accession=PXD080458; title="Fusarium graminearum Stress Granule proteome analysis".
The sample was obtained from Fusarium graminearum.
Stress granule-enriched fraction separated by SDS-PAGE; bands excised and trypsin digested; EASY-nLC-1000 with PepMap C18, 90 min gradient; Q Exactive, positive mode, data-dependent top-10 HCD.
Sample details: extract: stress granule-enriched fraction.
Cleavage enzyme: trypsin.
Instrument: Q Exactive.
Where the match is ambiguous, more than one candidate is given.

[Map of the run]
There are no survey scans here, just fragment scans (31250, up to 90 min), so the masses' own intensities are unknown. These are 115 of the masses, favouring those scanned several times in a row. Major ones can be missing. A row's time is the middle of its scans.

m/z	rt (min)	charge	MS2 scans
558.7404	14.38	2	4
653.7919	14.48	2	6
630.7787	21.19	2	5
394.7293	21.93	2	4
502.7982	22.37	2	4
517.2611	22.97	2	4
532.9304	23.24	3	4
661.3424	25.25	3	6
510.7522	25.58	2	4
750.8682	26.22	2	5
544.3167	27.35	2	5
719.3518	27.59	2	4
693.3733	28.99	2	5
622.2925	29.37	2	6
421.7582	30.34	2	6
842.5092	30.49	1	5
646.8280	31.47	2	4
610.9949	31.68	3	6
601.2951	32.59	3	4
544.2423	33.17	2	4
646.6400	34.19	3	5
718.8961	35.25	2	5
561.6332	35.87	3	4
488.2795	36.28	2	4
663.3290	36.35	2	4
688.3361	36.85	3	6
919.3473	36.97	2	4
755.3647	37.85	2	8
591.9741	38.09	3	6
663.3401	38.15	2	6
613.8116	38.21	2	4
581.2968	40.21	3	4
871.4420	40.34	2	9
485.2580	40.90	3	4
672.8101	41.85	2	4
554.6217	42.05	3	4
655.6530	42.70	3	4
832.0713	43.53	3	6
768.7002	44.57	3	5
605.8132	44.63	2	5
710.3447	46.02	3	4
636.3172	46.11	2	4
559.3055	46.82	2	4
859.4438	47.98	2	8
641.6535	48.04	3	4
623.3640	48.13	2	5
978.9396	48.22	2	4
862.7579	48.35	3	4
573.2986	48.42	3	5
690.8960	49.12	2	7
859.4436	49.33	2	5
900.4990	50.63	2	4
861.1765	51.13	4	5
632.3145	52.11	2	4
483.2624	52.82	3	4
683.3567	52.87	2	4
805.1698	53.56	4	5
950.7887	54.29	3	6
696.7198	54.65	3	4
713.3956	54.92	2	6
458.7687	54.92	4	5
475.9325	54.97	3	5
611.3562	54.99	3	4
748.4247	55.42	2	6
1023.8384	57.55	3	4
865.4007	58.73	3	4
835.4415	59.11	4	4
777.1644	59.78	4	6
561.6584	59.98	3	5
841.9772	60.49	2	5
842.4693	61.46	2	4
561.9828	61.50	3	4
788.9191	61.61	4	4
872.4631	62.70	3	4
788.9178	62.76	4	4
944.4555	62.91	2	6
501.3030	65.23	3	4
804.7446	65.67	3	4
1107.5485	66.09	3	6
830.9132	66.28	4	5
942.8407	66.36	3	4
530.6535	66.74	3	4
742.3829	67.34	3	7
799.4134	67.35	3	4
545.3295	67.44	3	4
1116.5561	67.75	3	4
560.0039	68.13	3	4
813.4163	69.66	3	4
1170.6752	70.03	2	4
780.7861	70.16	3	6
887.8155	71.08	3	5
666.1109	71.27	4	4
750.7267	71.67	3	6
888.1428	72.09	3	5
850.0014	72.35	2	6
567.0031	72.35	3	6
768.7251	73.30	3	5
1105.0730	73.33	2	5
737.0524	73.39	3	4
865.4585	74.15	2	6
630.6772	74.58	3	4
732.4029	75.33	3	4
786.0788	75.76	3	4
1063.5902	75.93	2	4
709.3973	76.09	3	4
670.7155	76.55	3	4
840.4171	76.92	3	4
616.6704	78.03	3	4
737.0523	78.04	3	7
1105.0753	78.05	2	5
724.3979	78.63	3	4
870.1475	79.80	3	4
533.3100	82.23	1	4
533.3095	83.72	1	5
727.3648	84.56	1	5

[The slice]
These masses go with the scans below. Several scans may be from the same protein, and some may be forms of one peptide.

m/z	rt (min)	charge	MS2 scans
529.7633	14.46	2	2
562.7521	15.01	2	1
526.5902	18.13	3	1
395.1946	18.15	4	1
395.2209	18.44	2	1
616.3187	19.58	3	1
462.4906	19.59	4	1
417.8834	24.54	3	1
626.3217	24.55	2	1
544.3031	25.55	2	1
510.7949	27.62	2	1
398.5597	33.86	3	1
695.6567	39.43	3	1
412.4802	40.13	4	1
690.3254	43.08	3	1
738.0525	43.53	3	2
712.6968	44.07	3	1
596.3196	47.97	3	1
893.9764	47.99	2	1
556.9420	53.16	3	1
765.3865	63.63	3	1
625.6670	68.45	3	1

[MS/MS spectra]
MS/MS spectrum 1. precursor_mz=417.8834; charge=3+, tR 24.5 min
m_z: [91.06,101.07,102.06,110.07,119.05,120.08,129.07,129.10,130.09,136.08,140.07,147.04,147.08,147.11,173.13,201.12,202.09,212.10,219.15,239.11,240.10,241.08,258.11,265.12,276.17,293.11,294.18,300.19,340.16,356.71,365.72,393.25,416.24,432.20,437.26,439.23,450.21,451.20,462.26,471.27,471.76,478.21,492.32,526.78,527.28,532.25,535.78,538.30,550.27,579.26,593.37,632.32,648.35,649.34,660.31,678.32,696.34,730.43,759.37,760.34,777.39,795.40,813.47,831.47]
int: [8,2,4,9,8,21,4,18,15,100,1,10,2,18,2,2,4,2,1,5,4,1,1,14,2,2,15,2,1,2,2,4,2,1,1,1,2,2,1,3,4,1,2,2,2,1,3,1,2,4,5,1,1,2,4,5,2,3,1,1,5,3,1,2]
Assigned peaks: 101.07: Imm-Q; 102.06: Imm-E; 110.07: Imm-H; 120.08: Imm-F; 129.10: y1-H2O; 130.09: y1-NH3; 136.08: Imm-Y; 147.11: y1; 173.13: int. TV-CO; 201.12: int. TV; 239.11: int. TH; 240.10: int. EQ-H2O; 258.11: int. EQ; 265.12: a2; 276.17: y2-H2O; 293.11: b2; 294.18: y2; 300.19: int. TVV; 340.16: int. THT; 356.71: y6-H2O^2; 365.72: y6^2; 393.25: y3; 416.24: y7^2; 439.23: int. THTV; 471.27: y8-H2O^2; 471.76: y8-NH3^2; 492.32: y4; 535.78: y9-H2O^2; 593.37: y5; 730.43: y6; 813.47: y7-H2O; 831.47: y7
Best match: YEQTHTVVFK
Confidence: high, 99%
Protein: YEATS domain-containing protein (FUG_LOCUS133133, A0A4E9D6L7, Gibberella zeae)

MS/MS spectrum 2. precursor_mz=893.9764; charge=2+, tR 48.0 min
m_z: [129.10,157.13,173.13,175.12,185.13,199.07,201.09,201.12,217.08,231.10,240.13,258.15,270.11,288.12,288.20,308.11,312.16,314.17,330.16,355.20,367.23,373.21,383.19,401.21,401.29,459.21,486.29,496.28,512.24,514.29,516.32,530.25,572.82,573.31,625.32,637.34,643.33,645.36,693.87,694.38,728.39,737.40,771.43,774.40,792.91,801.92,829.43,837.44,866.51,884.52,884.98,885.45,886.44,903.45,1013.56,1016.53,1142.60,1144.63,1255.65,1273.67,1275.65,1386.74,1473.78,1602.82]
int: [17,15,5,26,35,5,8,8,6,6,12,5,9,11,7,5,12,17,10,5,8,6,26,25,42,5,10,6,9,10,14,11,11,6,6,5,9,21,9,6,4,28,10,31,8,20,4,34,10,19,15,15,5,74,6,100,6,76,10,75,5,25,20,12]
Assigned peaks: 157.13: a2; 173.13: int. SL-CO; 175.12: y1; 185.13: b2; 199.07: int. ES-H2O; 201.09: int. AE; 201.12: int. SL; 217.08: int. ES; 240.13: int. EK-H2O; 258.15: int. EK; 270.11: int. AES-H2O; 288.12: int. AES; 288.20: y2; 312.16: int. ESL-H2O; 314.17: b3; 330.16: int. ESL; 373.21: a4; 383.19: b4-H2O; 401.21: b4; 401.29: y3; 459.21: int. ESLE; 486.29: a5; 496.28: b5-H2O; 514.29: b5; 516.32: y4; 572.82: y9^2; 625.32: b6-H2O; 637.34: y10^2; 643.33: b6; 645.36: y5; 728.39: y12-H2O^2; 737.40: y12^2; 771.43: b7; 774.40: y6; 792.91: y13-H2O^2; 801.92: y13^2; 837.44: y14^2; 866.51: b8-H2O; 884.52: b8; 884.98: prec-H2O^2; 903.45: y7; 1013.56: b9; 1016.53: y8; 1142.60: b10; 1144.63: y9; 1255.65: y10-H2O; 1273.67: y10; 1386.74: y11; 1473.78: y12; 1602.82: y13
Best match: IAESLEKLEEEDLLR
Confidence: high, 99%
Protein: YEATS domain-containing protein (FUG_LOCUS133133, A0A4E9D6L7, Gibberella zeae)

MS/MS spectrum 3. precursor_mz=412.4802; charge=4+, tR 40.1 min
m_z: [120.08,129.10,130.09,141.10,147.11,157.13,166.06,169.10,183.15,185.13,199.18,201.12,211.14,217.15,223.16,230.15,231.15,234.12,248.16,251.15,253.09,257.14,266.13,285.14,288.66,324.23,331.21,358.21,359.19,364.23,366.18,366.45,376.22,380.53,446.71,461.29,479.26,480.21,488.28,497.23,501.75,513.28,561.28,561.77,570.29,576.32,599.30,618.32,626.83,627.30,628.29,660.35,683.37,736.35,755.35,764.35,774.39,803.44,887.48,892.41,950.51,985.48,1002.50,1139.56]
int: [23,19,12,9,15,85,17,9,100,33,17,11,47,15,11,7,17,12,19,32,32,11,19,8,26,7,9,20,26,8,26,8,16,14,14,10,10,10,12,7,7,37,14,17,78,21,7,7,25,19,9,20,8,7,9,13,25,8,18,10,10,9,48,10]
Assigned peaks: 120.08: Imm-F; 129.10: y1-H2O; 130.09: y1-NH3; 141.10: int. AP-CO; 147.11: y1; 157.13: a2; 169.10: int. AP; 183.15: int. PI-CO; 185.13: b2; 211.14: int. PI; 223.16: int. IH-CO; 230.15: y2-H2O; 248.16: y2; 251.15: int. IH; 253.09: int. HD; 257.14: y4^2; 266.13: int. HQ; 285.14: int. FH; 324.23: int. PII; 358.21: y3-H2O; 359.19: y3-NH3; 364.23: int. IIH; 366.18: int. IHD; 366.45: y12^4; 376.22: y3; 380.53: y9^3; 461.29: int. PIIH; 479.26: int. IIHD; 501.75: y8^2; 513.28: y4; 561.28: y9-H2O^2; 561.77: y9-NH3^2; 570.29: y9^2; 576.32: int. PIIHD; 618.32: y10-NH3^2; 626.83: y10^2; 660.35: y5; 683.37: y11^2; 774.39: y6; 887.48: y7; 985.48: y8-NH3; 1002.50: y8; 1139.56: y9
Best match: LAPIIHDLNFHQTK
Confidence: high, 99%
Protein: YEATS domain-containing protein (FUG_LOCUS133133, A0A4E9D6L7, Gibberella zeae)

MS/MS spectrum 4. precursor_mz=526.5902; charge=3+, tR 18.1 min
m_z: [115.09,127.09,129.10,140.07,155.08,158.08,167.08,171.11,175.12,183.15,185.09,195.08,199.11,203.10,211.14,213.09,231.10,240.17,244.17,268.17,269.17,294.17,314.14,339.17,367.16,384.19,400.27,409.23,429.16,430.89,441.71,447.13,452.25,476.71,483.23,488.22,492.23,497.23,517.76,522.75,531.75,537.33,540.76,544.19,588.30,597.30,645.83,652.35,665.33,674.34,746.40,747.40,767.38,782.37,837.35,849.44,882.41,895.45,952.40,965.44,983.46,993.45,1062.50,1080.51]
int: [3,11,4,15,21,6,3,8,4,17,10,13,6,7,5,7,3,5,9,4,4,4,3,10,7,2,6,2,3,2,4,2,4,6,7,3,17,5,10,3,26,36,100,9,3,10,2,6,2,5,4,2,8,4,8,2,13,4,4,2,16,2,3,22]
Assigned peaks: 127.09: int. GP-CO; 129.10: y1-H2O; 155.08: int. GP; 171.11: int. PT-CO; 183.15: int. PL-CO; 199.11: int. PT; 203.10: a2; 211.14: int. PL; 213.09: b2-H2O; 231.10: b2; 244.17: y2; 268.17: int. GPL; 269.17: y4^2; 294.17: int. HR; 314.14: int. PTD; 367.16: b4-H2O; 384.19: y6^2; 400.27: y3; 429.16: int. PTDD; 430.89: y11^3; 441.71: y7^2; 447.13: int. TDDD; 483.23: y8-H2O^2; 492.23: y8^2; 531.75: y9-H2O^2; 537.33: y4; 540.76: y9^2; 544.19: int. PTDDD; 588.30: y10-H2O^2; 597.30: y10^2; 645.83: y11^2; 652.35: y5; 665.33: y12-H2O^2; 674.34: y12^2; 767.38: y6; 882.41: y7; 965.44: y8-H2O; 983.46: y8; 1062.50: y9-H2O; 1080.51: y9
Best match: ETGPLPTDDDHRPK
Confidence: high, 99%
Protein: YEATS domain-containing protein (FUG_LOCUS133133, A0A4E9D6L7, Gibberella zeae)

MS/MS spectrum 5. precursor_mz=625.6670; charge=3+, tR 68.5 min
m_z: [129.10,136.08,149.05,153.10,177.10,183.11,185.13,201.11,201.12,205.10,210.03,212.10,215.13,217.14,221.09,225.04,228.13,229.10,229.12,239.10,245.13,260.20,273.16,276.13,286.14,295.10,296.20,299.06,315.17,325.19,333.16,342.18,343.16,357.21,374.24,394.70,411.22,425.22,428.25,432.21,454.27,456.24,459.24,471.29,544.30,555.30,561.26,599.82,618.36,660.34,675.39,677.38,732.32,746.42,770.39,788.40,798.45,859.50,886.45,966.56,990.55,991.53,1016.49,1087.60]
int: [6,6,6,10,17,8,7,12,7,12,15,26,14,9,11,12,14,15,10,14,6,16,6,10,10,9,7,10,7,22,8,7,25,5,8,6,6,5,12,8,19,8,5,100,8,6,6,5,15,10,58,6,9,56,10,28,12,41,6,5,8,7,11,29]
Assigned peaks: 129.10: y1-H2O; 177.10: int. GF-CO; 185.13: int. LA; 201.11: int. PM-CO; 201.12: int. LD-CO; 205.10: int. GF; 212.10: int. PN; 217.14: int. ML-CO; 228.13: b3; 229.10: int. PM; 229.12: int. LD; 245.13: int. ML; 260.20: y2; 276.13: int. FQ; 286.14: int. GLD; 325.19: int. PNL; 333.16: int. GFQ; 342.18: int. PML; 343.16: b4; 357.21: y3-NH3; 374.24: y3; 428.25: a5; 454.27: y4-NH3; 456.24: b5; 471.29: y4; 544.30: y10^2; 599.82: y11-NH3^2; 618.36: y5; 660.34: b7; 675.39: y6; 746.42: y7; 770.39: b8-H2O; 788.40: b8; 859.50: y8; 990.55: y9; 1016.49: b10; 1087.60: y10
Best match: GGLDLGFQPMLAGFPNLK
Confidence: high, 99%
Protein: AB hydrolase-1 domain-containing protein (MDCFG202_LOCUS570404, A0A9N8WY37, Gibberella zeae)

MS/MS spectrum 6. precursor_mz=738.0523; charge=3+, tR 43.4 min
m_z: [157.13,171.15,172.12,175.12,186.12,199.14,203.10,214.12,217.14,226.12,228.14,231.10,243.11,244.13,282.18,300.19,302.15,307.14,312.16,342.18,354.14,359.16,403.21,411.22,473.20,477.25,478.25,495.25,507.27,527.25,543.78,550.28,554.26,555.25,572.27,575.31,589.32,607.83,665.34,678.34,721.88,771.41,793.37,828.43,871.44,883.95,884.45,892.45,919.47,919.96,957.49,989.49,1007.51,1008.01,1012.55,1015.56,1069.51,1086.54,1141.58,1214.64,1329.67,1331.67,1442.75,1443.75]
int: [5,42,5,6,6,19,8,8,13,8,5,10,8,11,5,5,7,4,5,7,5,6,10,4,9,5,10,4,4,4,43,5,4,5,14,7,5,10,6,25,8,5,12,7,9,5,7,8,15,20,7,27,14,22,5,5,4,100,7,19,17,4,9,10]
Assigned peaks: 171.15: a2; 175.12: y1; 186.12: int. NV-CO; 199.14: b2; 203.10: int. TE-CO; 214.12: int. NV; 231.10: int. TE; 243.11: int. QN; 244.13: int. DK; 282.18: b3-H2O; 300.19: b3; 312.16: int. PVD; 342.18: int. QNV; 359.16: int. TEQ; 403.21: y3; 411.22: b4-H2O; 473.20: int. TEQN; 495.25: y8^2; 543.78: y9^2; 550.28: y4; 607.83: y10^2; 665.34: y11^2; 678.34: y5; 721.88: y12^2; 771.41: y13^2; 793.37: y6; 828.43: y14^2; 883.95: y15-NH3^2; 884.45: y15-NH3^2 isotope; 989.49: y8; 1007.51: y17^2; 1008.01: y17^2 isotope; 1069.51: y9-NH3; 1086.54: y9; 1214.64: y10; 1329.67: y11; 1442.75: y12; 1443.75: y12 isotope
Best match: VVTEQNVIDKPPVDQFPMR
Confidence: high, 99%
Protein: YEATS domain-containing protein (FUG_LOCUS133133, A0A4E9D6L7, Gibberella zeae)

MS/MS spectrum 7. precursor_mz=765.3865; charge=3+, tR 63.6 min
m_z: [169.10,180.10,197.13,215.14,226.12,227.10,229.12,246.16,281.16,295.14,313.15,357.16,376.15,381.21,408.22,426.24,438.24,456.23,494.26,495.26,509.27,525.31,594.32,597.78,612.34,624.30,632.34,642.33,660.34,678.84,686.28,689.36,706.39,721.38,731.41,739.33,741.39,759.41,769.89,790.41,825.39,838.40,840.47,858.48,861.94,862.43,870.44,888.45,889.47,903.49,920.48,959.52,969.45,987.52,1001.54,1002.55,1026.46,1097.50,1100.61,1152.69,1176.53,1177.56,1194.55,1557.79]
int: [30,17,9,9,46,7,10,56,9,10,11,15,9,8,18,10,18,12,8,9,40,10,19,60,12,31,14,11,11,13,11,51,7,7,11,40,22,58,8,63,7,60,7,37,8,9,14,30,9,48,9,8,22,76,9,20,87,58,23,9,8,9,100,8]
Assigned peaks: 169.10: int. PA; 197.13: b2; 226.12: int. PAG; 229.12: int. VE; 313.15: int. PAGS; 357.16: int. PAGM; 381.21: y3; 426.24: int. PAGSL; 438.24: y4; 456.23: int. PAGMV; 509.27: y5; 525.31: b6; 594.32: b7-H2O; 597.78: y12^2; 612.34: b7; 624.30: y6; 731.41: a8; 739.33: y7; 741.39: b8-H2O; 759.41: b8; 838.40: y8; 840.47: b9-H2O; 858.48: b9; 959.52: a10; 987.52: b10; 1026.46: y10; 1097.50: y11; 1100.61: b11; 1176.53: y12-H2O; 1194.55: y12
Best match: VPAGSLSFVELPAGMVDDAGSFK
Confidence: high, 99%
Protein: Nudix hydrolase domain-containing protein (FUG_LOCUS431524, A0A4E9EFD0, Gibberella zeae)

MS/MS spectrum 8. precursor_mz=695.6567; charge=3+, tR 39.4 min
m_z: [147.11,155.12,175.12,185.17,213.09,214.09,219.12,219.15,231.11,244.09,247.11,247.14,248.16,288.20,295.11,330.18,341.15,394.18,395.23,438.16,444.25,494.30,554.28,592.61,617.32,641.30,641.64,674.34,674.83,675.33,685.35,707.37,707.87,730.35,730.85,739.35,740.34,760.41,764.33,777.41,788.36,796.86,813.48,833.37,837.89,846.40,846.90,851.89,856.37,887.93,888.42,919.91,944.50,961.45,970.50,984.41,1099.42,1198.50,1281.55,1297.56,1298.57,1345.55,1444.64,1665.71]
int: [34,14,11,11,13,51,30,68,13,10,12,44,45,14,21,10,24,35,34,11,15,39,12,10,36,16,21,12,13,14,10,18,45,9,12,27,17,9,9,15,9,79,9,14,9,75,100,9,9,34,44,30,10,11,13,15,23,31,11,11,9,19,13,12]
Assigned peaks: 147.11: y1; 219.12: int. M(ox)V-CO; 219.15: a2; 244.09: int. NE; 247.11: int. M(ox)V; 247.14: b2; 248.16: y2; 295.11: int. FM(ox); 330.18: b3-CH4SO; 394.18: b3; 395.23: y3; 494.30: y4; 617.32: y11^2; 674.83: y12^2; 675.33: y12^2 isotope; 730.35: y13-H2O^2; 730.85: y13-H2O^2 isotope; 739.35: y13^2; 777.41: y7; 788.36: y14-NH3^2; 796.86: y14^2; 837.89: y15-NH3^2; 846.40: y15^2; 846.90: y15^2 isotope; 919.91: y16^2
Best match: VFM(ox)VDEDGNERPADVFTK
Confidence: high, 99%
Protein: YEATS domain-containing protein (FUG_LOCUS133133, A0A4E9D6L7, Gibberella zeae)

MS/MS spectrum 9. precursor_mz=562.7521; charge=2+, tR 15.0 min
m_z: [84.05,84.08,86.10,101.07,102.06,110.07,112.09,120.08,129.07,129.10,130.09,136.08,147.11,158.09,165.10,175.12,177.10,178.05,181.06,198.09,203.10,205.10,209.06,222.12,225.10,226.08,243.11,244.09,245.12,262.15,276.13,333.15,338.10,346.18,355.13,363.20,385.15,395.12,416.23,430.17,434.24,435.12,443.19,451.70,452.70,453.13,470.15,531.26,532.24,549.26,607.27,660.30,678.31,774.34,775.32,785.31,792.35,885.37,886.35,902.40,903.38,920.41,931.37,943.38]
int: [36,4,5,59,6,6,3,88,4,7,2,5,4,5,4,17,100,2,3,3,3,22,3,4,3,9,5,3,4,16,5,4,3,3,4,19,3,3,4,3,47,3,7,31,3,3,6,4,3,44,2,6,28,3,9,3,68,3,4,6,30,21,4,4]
Assigned peaks: 84.05: Imm-E-H2O; 101.07: Imm-Q; 102.06: Imm-E; 112.09: Imm-R-NH3; 120.08: Imm-F; 158.09: y1-NH3; 175.12: y1; 177.10: a2; 205.10: b2; 226.08: int. NE-H2O; 243.11: int. QN; 244.09: int. NE; 245.12: y2-NH3; 262.15: y2; 276.13: int. FQ; 333.15: b3; 346.18: y3-NH3; 363.20: y3; 416.23: y4-H2O; 434.24: y4; 451.70: y8-H2O^2; 531.26: y5-H2O; 532.24: y5-NH3; 549.26: y5; 660.30: y6-H2O; 678.31: y6; 774.34: y7-H2O; 775.32: y7-NH3; 792.35: y7; 902.40: y8-H2O; 903.38: y8-NH3; 920.41: y8
Best match: GFQNEDATSR
Confidence: high, 99%
Protein: RRM domain-containing protein (FUG_LOCUS541856, A0A2H3H9R2, Gibberella zeae)

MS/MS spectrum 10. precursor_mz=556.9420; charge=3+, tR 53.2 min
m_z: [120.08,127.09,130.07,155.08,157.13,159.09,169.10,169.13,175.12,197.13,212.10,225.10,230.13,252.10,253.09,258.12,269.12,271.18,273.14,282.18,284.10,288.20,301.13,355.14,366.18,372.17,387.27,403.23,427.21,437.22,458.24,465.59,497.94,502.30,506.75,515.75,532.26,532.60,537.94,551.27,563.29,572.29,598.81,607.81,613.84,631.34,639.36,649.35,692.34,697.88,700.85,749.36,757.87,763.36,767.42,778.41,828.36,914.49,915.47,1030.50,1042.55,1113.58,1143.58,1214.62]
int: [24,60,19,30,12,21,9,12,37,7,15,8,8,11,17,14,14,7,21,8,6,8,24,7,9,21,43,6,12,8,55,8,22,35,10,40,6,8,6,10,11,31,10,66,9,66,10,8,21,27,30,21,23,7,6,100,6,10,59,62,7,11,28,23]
Assigned peaks: 120.08: Imm-F; 127.09: a2; 155.08: b2; 159.09: Imm-W; 175.12: y1; 212.10: int. PN; 225.10: int. DH-CO; 230.13: int. WA-CO; 252.10: b3-NH3; 253.09: int. DH; 258.12: int. WA; 269.12: b3; 271.18: y2-NH3; 273.14: int. NW-CO; 288.20: y2; 301.13: int. NW; 366.18: int. IDH; 372.17: int. NWA; 387.27: y3; 437.22: int. AIDH; 458.24: y7^2; 502.30: y4; 506.75: y8-H2O^2; 515.75: y8^2; 537.94: y13^3; 551.27: prec-NH3^3; 563.29: y9-H2O^2; 572.29: y9^2; 598.81: y10-H2O^2; 607.81: y10^2; 631.34: y5; 692.34: y11-NH3^2; 700.85: y11^2; 749.36: y12-NH3^2; 757.87: y12^2; 778.41: y6; 915.47: y7; 1030.50: y8; 1143.58: y9; 1214.62: y10
Best match: GPNWAIDHFEDVIR
Confidence: high, 99%
Protein: RRM domain-containing protein (FUG_LOCUS541856, A0A2H3H9R2, Gibberella zeae)

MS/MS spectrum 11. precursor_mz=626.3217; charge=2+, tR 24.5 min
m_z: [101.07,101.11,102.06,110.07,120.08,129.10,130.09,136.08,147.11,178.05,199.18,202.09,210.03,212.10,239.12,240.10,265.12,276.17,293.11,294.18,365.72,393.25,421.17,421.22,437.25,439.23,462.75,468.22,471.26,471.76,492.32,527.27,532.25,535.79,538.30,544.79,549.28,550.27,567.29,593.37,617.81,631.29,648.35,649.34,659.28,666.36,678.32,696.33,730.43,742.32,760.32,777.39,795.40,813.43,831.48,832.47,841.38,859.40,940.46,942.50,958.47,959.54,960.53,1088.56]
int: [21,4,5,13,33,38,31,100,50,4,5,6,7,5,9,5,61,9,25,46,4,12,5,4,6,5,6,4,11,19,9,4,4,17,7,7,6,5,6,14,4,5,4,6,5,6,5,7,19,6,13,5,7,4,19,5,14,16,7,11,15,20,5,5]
Same neutral mass as scan 1, at another charge and at about the same time. Shared peaks include that scan's y1, y2, y3, y4, y5, y6, y6^2 and y7.
Assigned peaks: 101.07: Imm-Q; 101.11: Imm-K; 102.06: Imm-E; 110.07: Imm-H; 120.08: Imm-F; 129.10: y1-H2O; 130.09: y1-NH3; 136.08: Imm-Y; 147.11: y1; 239.12: int. TH; 265.12: a2; 276.17: y2-H2O; 293.11: b2; 294.18: y2; 365.72: y6^2; 393.25: y3; 421.17: b3; 437.25: int. HTVV; 439.23: int. THTV; 468.22: int. QTHT; 471.26: y8-H2O^2; 471.76: y8-NH3^2; 492.32: y4; 535.79: y9-H2O^2; 544.79: y9^2; 593.37: y5; 617.81: prec-NH3^2; 659.28: b5; 730.43: y6; 742.32: b6-H2O; 760.32: b6; 831.48: y7; 841.38: b7-H2O; 859.40: b7; 940.46: b8-H2O; 942.50: y8-NH3; 958.47: b8; 959.54: y8; 1088.56: y9
Best match: YEQTHTVVFK
Confidence: high, 99%
Protein: YEATS domain-containing protein (FUG_LOCUS133133, A0A4E9D6L7, Gibberella zeae)

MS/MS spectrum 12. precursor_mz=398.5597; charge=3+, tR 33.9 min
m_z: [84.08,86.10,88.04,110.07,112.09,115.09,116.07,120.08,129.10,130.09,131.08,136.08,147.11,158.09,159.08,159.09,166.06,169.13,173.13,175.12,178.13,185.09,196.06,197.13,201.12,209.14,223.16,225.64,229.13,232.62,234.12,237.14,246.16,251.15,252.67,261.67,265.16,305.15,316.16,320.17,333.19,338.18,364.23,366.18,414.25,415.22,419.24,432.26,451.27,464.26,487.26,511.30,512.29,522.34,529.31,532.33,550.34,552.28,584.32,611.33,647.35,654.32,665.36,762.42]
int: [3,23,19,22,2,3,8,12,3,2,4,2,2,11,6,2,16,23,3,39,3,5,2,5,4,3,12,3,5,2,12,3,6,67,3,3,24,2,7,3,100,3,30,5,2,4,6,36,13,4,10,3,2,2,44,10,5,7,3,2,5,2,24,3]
Assigned peaks: 86.10: Imm-L/I; 88.04: Imm-D; 110.07: Imm-H; 112.09: Imm-R-NH3; 131.08: int. SA-CO; 158.09: y1-NH3; 159.08: int. SA; 169.13: int. PV-CO; 173.13: int. IS-CO; 175.12: y1; 197.13: int. PV; 201.12: int. IS; 223.16: a2; 229.13: y2-NH3; 246.16: y2; 251.15: b2; 265.16: y5^2; 316.16: y3-NH3; 320.17: int. HIS-H2O; 333.19: y3; 338.18: int. HIS; 364.23: b3; 414.25: y4-H2O; 415.22: int. ISVD; 432.26: y4; 451.27: b4; 511.30: y5-H2O; 512.29: y5-NH3; 522.34: a5; 529.31: y5; 532.33: b5-H2O; 550.34: b5; 647.35: b6-H2O; 665.36: b6; 762.42: b7
Best match: IHISVDPVSAR
Confidence: high, 99%
Protein: RRM domain-containing protein (FUG_LOCUS541856, A0A2H3H9R2, Gibberella zeae)

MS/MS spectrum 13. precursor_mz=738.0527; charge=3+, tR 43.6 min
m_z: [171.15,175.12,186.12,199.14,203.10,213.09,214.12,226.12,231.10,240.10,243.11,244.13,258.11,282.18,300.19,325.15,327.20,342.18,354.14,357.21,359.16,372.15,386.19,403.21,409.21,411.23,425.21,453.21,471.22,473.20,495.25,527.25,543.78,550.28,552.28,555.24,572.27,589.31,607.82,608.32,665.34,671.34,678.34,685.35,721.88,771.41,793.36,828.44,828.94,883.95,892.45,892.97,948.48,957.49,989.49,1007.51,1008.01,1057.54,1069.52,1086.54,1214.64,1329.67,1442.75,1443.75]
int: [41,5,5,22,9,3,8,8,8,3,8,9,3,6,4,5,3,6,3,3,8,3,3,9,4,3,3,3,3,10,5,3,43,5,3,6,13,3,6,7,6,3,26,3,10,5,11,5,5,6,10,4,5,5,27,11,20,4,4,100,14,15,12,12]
Same precursor as scan 6 and at about the same time. The peaks in common include that scan's y10^2, y11, y11^2, y12, y12^2, y13^2, y14^2 and y17^2.
Assigned peaks: 171.15: a2; 175.12: y1; 186.12: int. NV-CO; 199.14: b2; 203.10: int. TE-CO; 213.09: int. TE-H2O; 214.12: int. NV; 231.10: int. TE; 240.10: int. EQ-H2O; 243.11: int. QN; 244.13: int. DK; 258.11: int. EQ; 282.18: b3-H2O; 300.19: b3; 327.20: int. NVI; 342.18: int. QNV; 354.14: int. EQN-H2O; 357.21: int. IDK; 359.16: int. TEQ; 372.15: int. EQN; 386.19: y3-NH3; 403.21: y3; 411.23: b4-H2O; 471.22: int. EQNV; 473.20: int. TEQN; 495.25: y8^2; 543.78: y9^2; 550.28: y4; 607.82: y10^2; 608.32: y10^2 isotope; 665.34: y11^2; 671.34: b6; 678.34: y5; 721.88: y12^2; 771.41: y13^2; 793.36: y6; 828.44: y14^2; 828.94: y14^2 isotope; 883.95: y15-NH3^2; 948.48: y16-NH3^2; 989.49: y8; 1007.51: y17^2; 1008.01: y17^2 isotope; 1069.52: y9-NH3; 1086.54: y9; 1214.64: y10; 1329.67: y11; 1442.75: y12; 1443.75: y12 isotope
Best match: VVTEQNVIDKPPVDQFPMR
Confidence: high, 99%
Protein: YEATS domain-containing protein (FUG_LOCUS133133, A0A4E9D6L7, Gibberella zeae)

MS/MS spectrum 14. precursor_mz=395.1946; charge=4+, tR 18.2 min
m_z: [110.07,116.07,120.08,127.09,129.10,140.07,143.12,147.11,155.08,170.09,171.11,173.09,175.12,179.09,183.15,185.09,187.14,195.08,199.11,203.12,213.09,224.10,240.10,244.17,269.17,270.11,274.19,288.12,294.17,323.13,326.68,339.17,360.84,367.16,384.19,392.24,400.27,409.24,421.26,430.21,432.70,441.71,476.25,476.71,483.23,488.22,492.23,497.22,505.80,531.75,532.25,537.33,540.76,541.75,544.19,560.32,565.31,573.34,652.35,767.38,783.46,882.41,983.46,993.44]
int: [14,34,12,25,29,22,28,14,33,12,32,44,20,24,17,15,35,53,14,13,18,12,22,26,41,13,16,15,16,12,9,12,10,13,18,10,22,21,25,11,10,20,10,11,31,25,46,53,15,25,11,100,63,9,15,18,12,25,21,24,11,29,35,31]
The same neutral mass as scan 4, in a different charge state and at about the same time. Recurring here: scan 4's y5, y6, y6^2, y7, y7^2, y8, y8^2 and y9^2.
Assigned peaks: 110.07: Imm-H; 127.09: int. GP-CO; 129.10: y1-H2O; 147.11: y1; 155.08: int. GP; 171.11: int. PT-CO; 199.11: int. PT; 213.09: b2-H2O; 244.17: y2; 269.17: y4^2; 270.11: b3-H2O; 288.12: b3; 294.17: int. HR; 326.68: y5^2; 360.84: y9^3; 367.16: b4-H2O; 384.19: y6^2; 400.27: y3; 432.70: y7-H2O^2; 441.71: y7^2; 483.23: y8-H2O^2; 492.23: y8^2; 531.75: y9-H2O^2; 532.25: y9-NH3^2; 537.33: y4; 540.76: y9^2; 544.19: int. PTDDD; 652.35: y5; 767.38: y6; 882.41: y7; 983.46: y8
Best match: ETGPLPTDDDHRPK
Confidence: high, 99%
Protein: YEATS domain-containing protein (FUG_LOCUS133133, A0A4E9D6L7, Gibberella zeae)

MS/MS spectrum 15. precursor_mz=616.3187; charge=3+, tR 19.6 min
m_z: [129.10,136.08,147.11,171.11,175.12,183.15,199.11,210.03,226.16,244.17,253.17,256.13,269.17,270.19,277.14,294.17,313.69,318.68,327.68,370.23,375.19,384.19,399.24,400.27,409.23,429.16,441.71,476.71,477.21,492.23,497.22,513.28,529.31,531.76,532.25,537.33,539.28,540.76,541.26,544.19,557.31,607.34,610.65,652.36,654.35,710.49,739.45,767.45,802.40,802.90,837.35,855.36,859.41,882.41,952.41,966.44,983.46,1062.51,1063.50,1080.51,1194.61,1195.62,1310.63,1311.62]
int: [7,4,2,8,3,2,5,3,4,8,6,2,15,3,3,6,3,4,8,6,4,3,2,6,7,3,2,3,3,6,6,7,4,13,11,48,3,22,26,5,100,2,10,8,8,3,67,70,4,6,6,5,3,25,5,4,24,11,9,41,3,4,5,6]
Against scan 14, the neutral mass is about 269.18 Da heavier. Shared peaks include that scan's y4^2, y5, y6^2, y7, y7^2, y8, y8^2 and y9^2. Shifted by that mass: that scan's b3 to 557.31 (b5 here).
Assigned peaks: 129.10: y1-H2O; 147.11: y1; 171.11: int. PT-CO; 199.11: int. PT; 226.16: y2-H2O; 244.17: y2; 253.17: b2-NH3; 256.13: int. TGP; 269.17: y4^2; 270.19: b2; 294.17: int. HR; 318.68: b6-H2O^2; 327.68: b6^2; 375.19: y6-H2O^2; 384.19: y6^2; 399.24: b3; 400.27: y3; 429.16: int. PTDD; 441.71: y7^2; 492.23: y8^2; 529.31: a5; 531.76: y9-H2O^2; 532.25: y9-NH3^2; 537.33: y4; 539.28: b5-H2O; 540.76: y9^2; 541.26: y9^2 isotope; 544.19: int. PTDDD; 557.31: b5; 610.65: prec-NH3^3; 652.36: y5; 654.35: b6; 739.45: a7; 767.45: b7; 802.40: b14^2; 882.41: y7; 966.44: y8-NH3; 983.46: y8; 1062.51: y9-H2O; 1063.50: y9-NH3; 1080.51: y9; 1310.63: b12
Best match: LRETGPLPTDDDHRPK
Confidence: high, 99%
Protein: YEATS domain-containing protein (FUG_LOCUS133133, A0A4E9D6L7, Gibberella zeae)

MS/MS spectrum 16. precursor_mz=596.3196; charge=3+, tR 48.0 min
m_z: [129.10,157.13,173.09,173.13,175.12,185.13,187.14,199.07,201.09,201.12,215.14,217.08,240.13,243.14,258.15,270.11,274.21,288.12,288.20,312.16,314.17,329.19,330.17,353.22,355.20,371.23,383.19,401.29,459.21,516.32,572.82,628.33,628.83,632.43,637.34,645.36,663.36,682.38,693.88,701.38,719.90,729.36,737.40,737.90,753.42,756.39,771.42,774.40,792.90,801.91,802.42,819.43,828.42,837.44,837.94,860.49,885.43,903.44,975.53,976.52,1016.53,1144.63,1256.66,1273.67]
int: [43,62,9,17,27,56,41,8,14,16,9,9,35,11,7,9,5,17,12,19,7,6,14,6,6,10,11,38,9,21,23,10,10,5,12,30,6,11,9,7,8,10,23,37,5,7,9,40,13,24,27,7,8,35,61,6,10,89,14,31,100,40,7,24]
The same neutral mass as scan 2, at another charge and at about the same time. The peaks in common include that scan's y8, y9, y9^2, y10, y10^2, y12^2, y13^2 and y14^2.
Assigned peaks: 157.13: a2; 173.09: int. AE-CO; 173.13: int. SL-CO; 175.12: y1; 185.13: b2; 199.07: int. ES-H2O; 201.09: int. AE; 201.12: int. SL; 215.14: int. LE-CO; 217.08: int. ES; 240.13: int. EK-H2O; 243.14: int. LE; 258.15: int. EK; 270.11: int. AES-H2O; 288.12: int. AES; 288.20: y2; 312.16: int. ESL-H2O; 314.17: b3; 330.17: int. ESL; 353.22: int. LEK-H2O; 371.23: int. LEK; 383.19: b4-H2O; 401.29: y3; 459.21: int. ESLE; 516.32: y4; 572.82: y9^2; 628.33: y5-NH3; 628.83: y10-NH3^2; 637.34: y10^2; 645.36: y5; 693.88: y11^2; 737.40: y12^2; 737.90: y12^2 isotope; 753.42: b7-H2O; 756.39: y6-H2O; 771.42: b7; 774.40: y6; 792.90: y13-H2O^2; 801.91: y13^2; 802.42: y13^2 isotope; 828.42: y14-H2O^2; 837.44: y14^2; 837.94: y14^2 isotope; 885.43: y7-H2O; 903.44: y7; 1016.53: y8; 1144.63: y9; 1273.67: y10
Best match: IAESLEKLEEEDLLR
Confidence: high, 99%
Protein: YEATS domain-containing protein (FUG_LOCUS133133, A0A4E9D6L7, Gibberella zeae)

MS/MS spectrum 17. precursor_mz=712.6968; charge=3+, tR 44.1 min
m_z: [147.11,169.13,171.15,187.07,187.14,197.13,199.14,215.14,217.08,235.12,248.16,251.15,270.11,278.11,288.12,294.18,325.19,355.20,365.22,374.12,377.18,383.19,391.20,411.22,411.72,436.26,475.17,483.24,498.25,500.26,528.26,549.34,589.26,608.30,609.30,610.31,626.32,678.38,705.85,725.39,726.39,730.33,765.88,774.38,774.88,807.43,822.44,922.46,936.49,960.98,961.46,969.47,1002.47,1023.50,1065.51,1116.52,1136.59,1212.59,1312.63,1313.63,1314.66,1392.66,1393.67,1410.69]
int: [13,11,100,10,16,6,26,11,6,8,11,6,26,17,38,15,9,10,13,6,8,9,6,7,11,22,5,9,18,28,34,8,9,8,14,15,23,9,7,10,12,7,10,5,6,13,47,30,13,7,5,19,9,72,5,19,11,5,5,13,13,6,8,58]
Assigned peaks: 147.11: y1; 169.13: int. PV-CO; 171.15: a2; 197.13: int. PV; 199.14: b2; 235.12: int. HP; 248.16: y2; 251.15: int. LH; 278.11: int. YN; 325.19: int. PVQ; 377.18: int. VYN; 391.20: int. YNL; 411.22: y3; 411.72: y7^2; 483.24: int. HPTF; 498.25: y4; 528.26: int. YNLH; 589.26: int. PTFEN; 608.30: y5-H2O; 609.30: y5-NH3; 626.32: y5; 705.85: y12^2; 725.39: y6; 726.39: b6; 765.88: y13-NH3^2; 774.38: y13^2; 774.88: y13^2 isotope; 822.44: y7; 936.49: y8; 960.98: y16-NH3^2; 969.47: y16^2; 1065.51: y9; 1212.59: y10; 1313.63: y11; 1314.66: b11; 1392.66: y12-H2O; 1393.67: b12-H2O; 1410.69: y12
Best match: VVYNLHPTFENPVQSYTK
Confidence: high, 99%
Protein: YEATS domain-containing protein (FUG_LOCUS133133, A0A4E9D6L7, Gibberella zeae)

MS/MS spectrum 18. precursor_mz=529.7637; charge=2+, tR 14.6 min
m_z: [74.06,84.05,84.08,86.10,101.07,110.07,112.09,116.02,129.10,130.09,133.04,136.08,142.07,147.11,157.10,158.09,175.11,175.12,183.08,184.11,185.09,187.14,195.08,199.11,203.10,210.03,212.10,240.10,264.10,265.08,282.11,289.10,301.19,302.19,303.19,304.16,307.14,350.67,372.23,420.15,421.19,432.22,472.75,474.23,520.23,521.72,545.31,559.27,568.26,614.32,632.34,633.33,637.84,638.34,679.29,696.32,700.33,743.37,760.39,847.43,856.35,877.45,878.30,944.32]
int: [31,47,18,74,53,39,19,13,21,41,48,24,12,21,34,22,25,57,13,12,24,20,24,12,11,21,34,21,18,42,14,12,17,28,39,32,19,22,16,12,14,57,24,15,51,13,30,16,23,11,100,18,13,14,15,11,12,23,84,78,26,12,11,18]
Assigned peaks: 84.05: Imm-E-H2O; 86.10: Imm-L/I; 101.07: Imm-Q; 112.09: Imm-R-NH3; 158.09: y1-NH3; 175.12: y1; 184.11: a2; 195.08: b2-NH3; 212.10: b2; 282.11: b3-NH3; 304.16: y2; 432.22: y3; 472.75: y8^2; 545.31: y4; 632.34: y5; 743.37: y6-NH3; 760.39: y6; 847.43: y7
Best match: NPSQSLQER
Confidence: high, 99%
Protein: YEATS domain-containing protein (FUG_LOCUS133133, A0A4E9D6L7, Gibberella zeae)

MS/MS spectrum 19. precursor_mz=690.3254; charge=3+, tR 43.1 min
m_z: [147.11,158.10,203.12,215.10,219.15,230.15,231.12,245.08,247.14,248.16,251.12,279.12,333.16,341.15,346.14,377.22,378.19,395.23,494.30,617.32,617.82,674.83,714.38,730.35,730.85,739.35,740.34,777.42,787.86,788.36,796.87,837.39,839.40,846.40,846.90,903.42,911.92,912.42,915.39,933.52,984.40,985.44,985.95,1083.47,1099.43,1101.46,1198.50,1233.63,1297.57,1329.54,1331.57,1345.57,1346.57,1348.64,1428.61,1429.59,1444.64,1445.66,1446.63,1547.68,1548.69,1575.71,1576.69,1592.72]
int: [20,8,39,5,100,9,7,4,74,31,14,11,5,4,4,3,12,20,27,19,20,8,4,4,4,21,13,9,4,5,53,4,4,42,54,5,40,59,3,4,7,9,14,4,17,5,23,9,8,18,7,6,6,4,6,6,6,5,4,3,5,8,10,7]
Against scan 8, this peptide measures about 15.99 Da lighter. Recurring here: scan 8's y3, y4, y7, y11^2, y12^2, y13^2, y14^2 and y15^2. Moved by the same mass, divided by the ion's charge: scan 8's b3 to 378.19, y16^2 to 911.92.
Assigned peaks: 147.11: y1; 203.12: int. MV-CO; 215.10: int. VD; 219.15: a2; 230.15: y2-H2O; 231.12: int. MV; 245.08: int. DE; 247.14: b2; 248.16: y2; 251.12: int. FM-CO; 279.12: int. FM; 346.14: int. MVD; 377.22: y3-H2O; 378.19: b3; 395.23: y3; 494.30: y4; 617.32: y11^2; 617.82: y11^2 isotope; 674.83: y12^2; 730.35: y13-H2O^2; 730.85: y13-H2O^2 isotope; 739.35: y13^2; 777.42: y7; 787.86: y14-H2O^2; 788.36: y14-NH3^2; 796.87: y14^2; 837.39: y15-H2O^2; 846.40: y15^2; 846.90: y15^2 isotope; 911.92: y16^2; 912.42: y16^2 isotope; 933.52: y8; 1233.63: y11; 1575.71: y14-NH3; 1592.72: y14
Best match: VFMVDEDGNERPADVFTK
Confidence: high, 99%
Protein: YEATS domain-containing protein (FUG_LOCUS133133, A0A4E9D6L7, Gibberella zeae)

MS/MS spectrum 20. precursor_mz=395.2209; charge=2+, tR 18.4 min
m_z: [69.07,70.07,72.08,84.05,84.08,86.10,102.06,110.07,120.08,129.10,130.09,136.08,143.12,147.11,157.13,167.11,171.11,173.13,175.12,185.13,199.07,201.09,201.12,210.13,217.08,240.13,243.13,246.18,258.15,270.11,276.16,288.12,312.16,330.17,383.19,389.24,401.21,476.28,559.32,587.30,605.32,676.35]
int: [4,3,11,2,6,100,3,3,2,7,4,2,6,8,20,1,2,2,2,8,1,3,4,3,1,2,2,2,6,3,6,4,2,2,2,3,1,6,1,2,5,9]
Relative to scan 16, this peptide measures about 997.51 Da lighter. Shared peaks include that scan's b2. Shifted by that mass: that scan's y9 to 147.11 (y1 here), y10 to 276.16 (y2 here).
Assigned peaks: 84.05: Imm-E-H2O; 84.08: Imm-K-NH3; 86.10: Imm-L/I; 102.06: Imm-E; 129.10: y1-H2O; 130.09: y1-NH3; 147.11: y1; 157.13: a2; 173.13: int. SL-CO; 185.13: b2; 199.07: int. ES-H2O; 201.09: int. AE; 201.12: int. SL; 217.08: int. ES; 243.13: int. LE; 258.15: y2-H2O; 270.11: int. AES-H2O; 276.16: y2; 288.12: int. AES; 330.17: y6-NH3^2; 383.19: b4-H2O; 389.24: y3; 401.21: b4; 476.28: y4; 587.30: y5-H2O; 605.32: y5; 676.35: y6
Best match: IAESLEK
Confidence: high, 99%
Protein: YEATS domain-containing protein (FUG_LOCUS133133, A0A4E9D6L7, Gibberella zeae)

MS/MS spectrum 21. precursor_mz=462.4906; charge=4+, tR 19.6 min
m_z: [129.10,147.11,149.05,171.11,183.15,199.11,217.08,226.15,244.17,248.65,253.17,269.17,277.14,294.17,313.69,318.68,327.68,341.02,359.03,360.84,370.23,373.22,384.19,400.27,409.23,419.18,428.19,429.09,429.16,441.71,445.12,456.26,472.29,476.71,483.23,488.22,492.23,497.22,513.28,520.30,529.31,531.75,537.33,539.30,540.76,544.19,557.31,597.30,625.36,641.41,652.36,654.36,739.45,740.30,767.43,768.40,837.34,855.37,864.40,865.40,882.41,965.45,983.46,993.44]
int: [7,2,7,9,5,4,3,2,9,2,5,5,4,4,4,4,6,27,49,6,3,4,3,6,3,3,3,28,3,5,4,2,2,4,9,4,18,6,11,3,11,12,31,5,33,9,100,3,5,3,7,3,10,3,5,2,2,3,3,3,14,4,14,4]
Same neutral mass as scan 15, in a different charge state and at about the same time. The peaks in common include scan 15's y4^2, y5, y6^2, y7, y7^2, y8, y8^2 and y9^2.
Assigned peaks: 129.10: y1-H2O; 147.11: y1; 171.11: int. PT-CO; 199.11: int. PT; 217.08: int. TD; 226.15: y2-H2O; 244.17: y2; 253.17: b2-NH3; 269.17: y4^2; 294.17: int. HR; 318.68: b6-H2O^2; 327.68: b6^2; 360.84: y9^3; 384.19: y6^2; 400.27: y3; 441.71: y7^2; 483.23: b13^3; 492.23: y8^2; 520.30: y4-NH3; 529.31: a5; 531.75: y9-H2O^2; 537.33: y4; 539.30: b5-H2O; 540.76: y9^2; 544.19: int. PTDDD; 557.31: b5; 597.30: y10^2; 652.36: y5; 654.36: b6; 864.40: y7-H2O; 865.40: y7-H2O isotope; 882.41: y7; 965.45: y8-H2O; 983.46: y8
Best match: LRETGPLPTDDDHRPK
Confidence: high, 98%
Protein: YEATS domain-containing protein (FUG_LOCUS133133, A0A4E9D6L7, Gibberella zeae)

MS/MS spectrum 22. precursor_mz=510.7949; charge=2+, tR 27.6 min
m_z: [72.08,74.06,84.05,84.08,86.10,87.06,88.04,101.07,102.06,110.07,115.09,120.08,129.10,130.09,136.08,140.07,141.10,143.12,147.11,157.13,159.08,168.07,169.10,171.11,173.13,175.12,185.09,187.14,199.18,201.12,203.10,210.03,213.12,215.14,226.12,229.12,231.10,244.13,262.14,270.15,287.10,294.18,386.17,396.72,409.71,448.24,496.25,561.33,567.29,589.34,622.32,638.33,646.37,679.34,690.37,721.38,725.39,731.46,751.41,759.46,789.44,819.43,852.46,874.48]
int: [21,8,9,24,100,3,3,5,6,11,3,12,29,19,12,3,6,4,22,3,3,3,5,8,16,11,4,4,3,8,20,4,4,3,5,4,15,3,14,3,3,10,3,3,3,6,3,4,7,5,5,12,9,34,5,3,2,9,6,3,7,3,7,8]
Assigned peaks: 72.08: Imm-V; 84.08: Imm-K-NH3; 86.10: Imm-L/I; 88.04: Imm-D; 129.10: y1-H2O; 130.09: y1-NH3; 136.08: Imm-Y; 147.11: y1; 244.13: y2-H2O; 262.14: y2; 646.37: b6; 731.46: a7; 759.46: b7; 874.48: b8
Best match: RLYVGGLDK
Confidence: high, 99%
Protein: RRM domain-containing protein (FUG_LOCUS541856, A0A2H3H9R2, Gibberella zeae)

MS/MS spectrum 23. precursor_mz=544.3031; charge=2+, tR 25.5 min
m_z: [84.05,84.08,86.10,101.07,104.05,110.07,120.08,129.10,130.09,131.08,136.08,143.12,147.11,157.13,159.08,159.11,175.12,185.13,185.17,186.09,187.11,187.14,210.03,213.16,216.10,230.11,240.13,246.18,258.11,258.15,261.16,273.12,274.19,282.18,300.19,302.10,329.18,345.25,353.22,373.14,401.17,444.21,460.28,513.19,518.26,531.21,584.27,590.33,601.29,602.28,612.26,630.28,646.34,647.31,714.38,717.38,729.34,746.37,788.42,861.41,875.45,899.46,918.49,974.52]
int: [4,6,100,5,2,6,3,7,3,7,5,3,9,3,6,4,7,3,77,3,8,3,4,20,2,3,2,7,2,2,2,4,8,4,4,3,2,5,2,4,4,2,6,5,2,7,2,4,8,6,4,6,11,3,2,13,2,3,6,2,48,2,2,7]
Assigned peaks: 84.05: Imm-E-H2O; 84.08: Imm-K-NH3; 86.10: Imm-L/I; 129.10: y1-H2O; 130.09: y1-NH3; 131.08: int. SA-CO; 147.11: y1; 159.08: int. SA; 159.11: int. VS-CO; 185.17: a2; 187.11: int. VS; 213.16: b2; 230.11: int. SAA; 240.13: int. VSA-H2O; 246.18: y2; 258.11: int. AGE; 258.15: int. VSA; 282.18: b3-H2O; 300.19: b3; 302.10: int. GED; 329.18: int. VSAA; 345.25: y3; 353.22: b4-H2O; 373.14: int. AGED; 401.17: int. GEDV; 460.28: y4; 646.34: y6; 717.38: y7; 788.42: y8; 875.45: y9; 974.52: y10
Best match: IVSAAGEDVVK
Confidence: high, 99%
Protein: Mitochondrial division protein 1 (FUG_LOCUS187882, A0A4E9DUG7, Gibberella zeae)

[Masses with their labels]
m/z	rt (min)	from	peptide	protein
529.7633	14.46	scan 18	NPSQSLQER	YEATS domain-containing protein (A0A4E9D6L7)
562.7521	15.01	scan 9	GFQNEDATSR	RRM domain-containing protein (A0A2H3H9R2)
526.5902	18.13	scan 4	ETGPLPTDDDHRPK	YEATS domain-containing protein (A0A4E9D6L7)
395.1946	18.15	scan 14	ETGPLPTDDDHRPK	YEATS domain-containing protein (A0A4E9D6L7)
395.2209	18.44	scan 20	IAESLEK	YEATS domain-containing protein (A0A4E9D6L7)
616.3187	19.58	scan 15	LRETGPLPTDDDHRPK	YEATS domain-containing protein (A0A4E9D6L7)
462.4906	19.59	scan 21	LRETGPLPTDDDHRPK	YEATS domain-containing protein (A0A4E9D6L7)
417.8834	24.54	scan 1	YEQTHTVVFK	YEATS domain-containing protein (A0A4E9D6L7)
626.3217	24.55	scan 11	YEQTHTVVFK	YEATS domain-containing protein (A0A4E9D6L7)
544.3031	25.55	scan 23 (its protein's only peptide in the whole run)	IVSAAGEDVVK	Mitochondrial division protein 1 (A0A4E9DUG7) (rests on one peptide)
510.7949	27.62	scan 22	RLYVGGLDK	RRM domain-containing protein (A0A2H3H9R2)
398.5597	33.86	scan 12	IHISVDPVSAR	RRM domain-containing protein (A0A2H3H9R2)
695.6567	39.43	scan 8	VFM(ox)VDEDGNERPADVFTK	YEATS domain-containing protein (A0A4E9D6L7)
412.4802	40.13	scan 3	LAPIIHDLNFHQTK	YEATS domain-containing protein (A0A4E9D6L7)
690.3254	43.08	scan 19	VFMVDEDGNERPADVFTK	YEATS domain-containing protein (A0A4E9D6L7)
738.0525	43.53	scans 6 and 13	VVTEQNVIDKPPVDQFPMR	YEATS domain-containing protein (A0A4E9D6L7)
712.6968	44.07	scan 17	VVYNLHPTFENPVQSYTK	YEATS domain-containing protein (A0A4E9D6L7)
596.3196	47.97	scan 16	IAESLEKLEEEDLLR	YEATS domain-containing protein (A0A4E9D6L7)
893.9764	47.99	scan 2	IAESLEKLEEEDLLR	YEATS domain-containing protein (A0A4E9D6L7)
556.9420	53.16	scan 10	GPNWAIDHFEDVIR	RRM domain-containing protein (A0A2H3H9R2)
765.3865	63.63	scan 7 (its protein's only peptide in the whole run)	VPAGSLSFVELPAGMVDDAGSFK	Nudix hydrolase domain-containing protein (A0A4E9EFD0) (rests on one peptide)
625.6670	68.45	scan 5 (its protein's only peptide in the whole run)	GGLDLGFQPMLAGFPNLK	AB hydrolase-1 domain-containing protein (A0A9N8WY37) (rests on one peptide)

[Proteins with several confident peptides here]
- Scans 1, 2, 3, 4, 6, 8, 11, 13, 14, 15, 16, 17, 18, 19, 20 and 21: 10 peptides of YEATS domain-containing protein (FUG_LOCUS133133, A0A4E9D6L7, Gibberella zeae). These scans cover residues 9-27, 33-68, 95-143 and 161-175 of its 231 residues.
- Scans 9, 10, 12 and 22: 4 peptides of RRM domain-containing protein (FUG_LOCUS541856, A0A2H3H9R2, Gibberella zeae). These scans cover residues 46-56, 102-111, 138-151 and 157-165 of its 287 residues.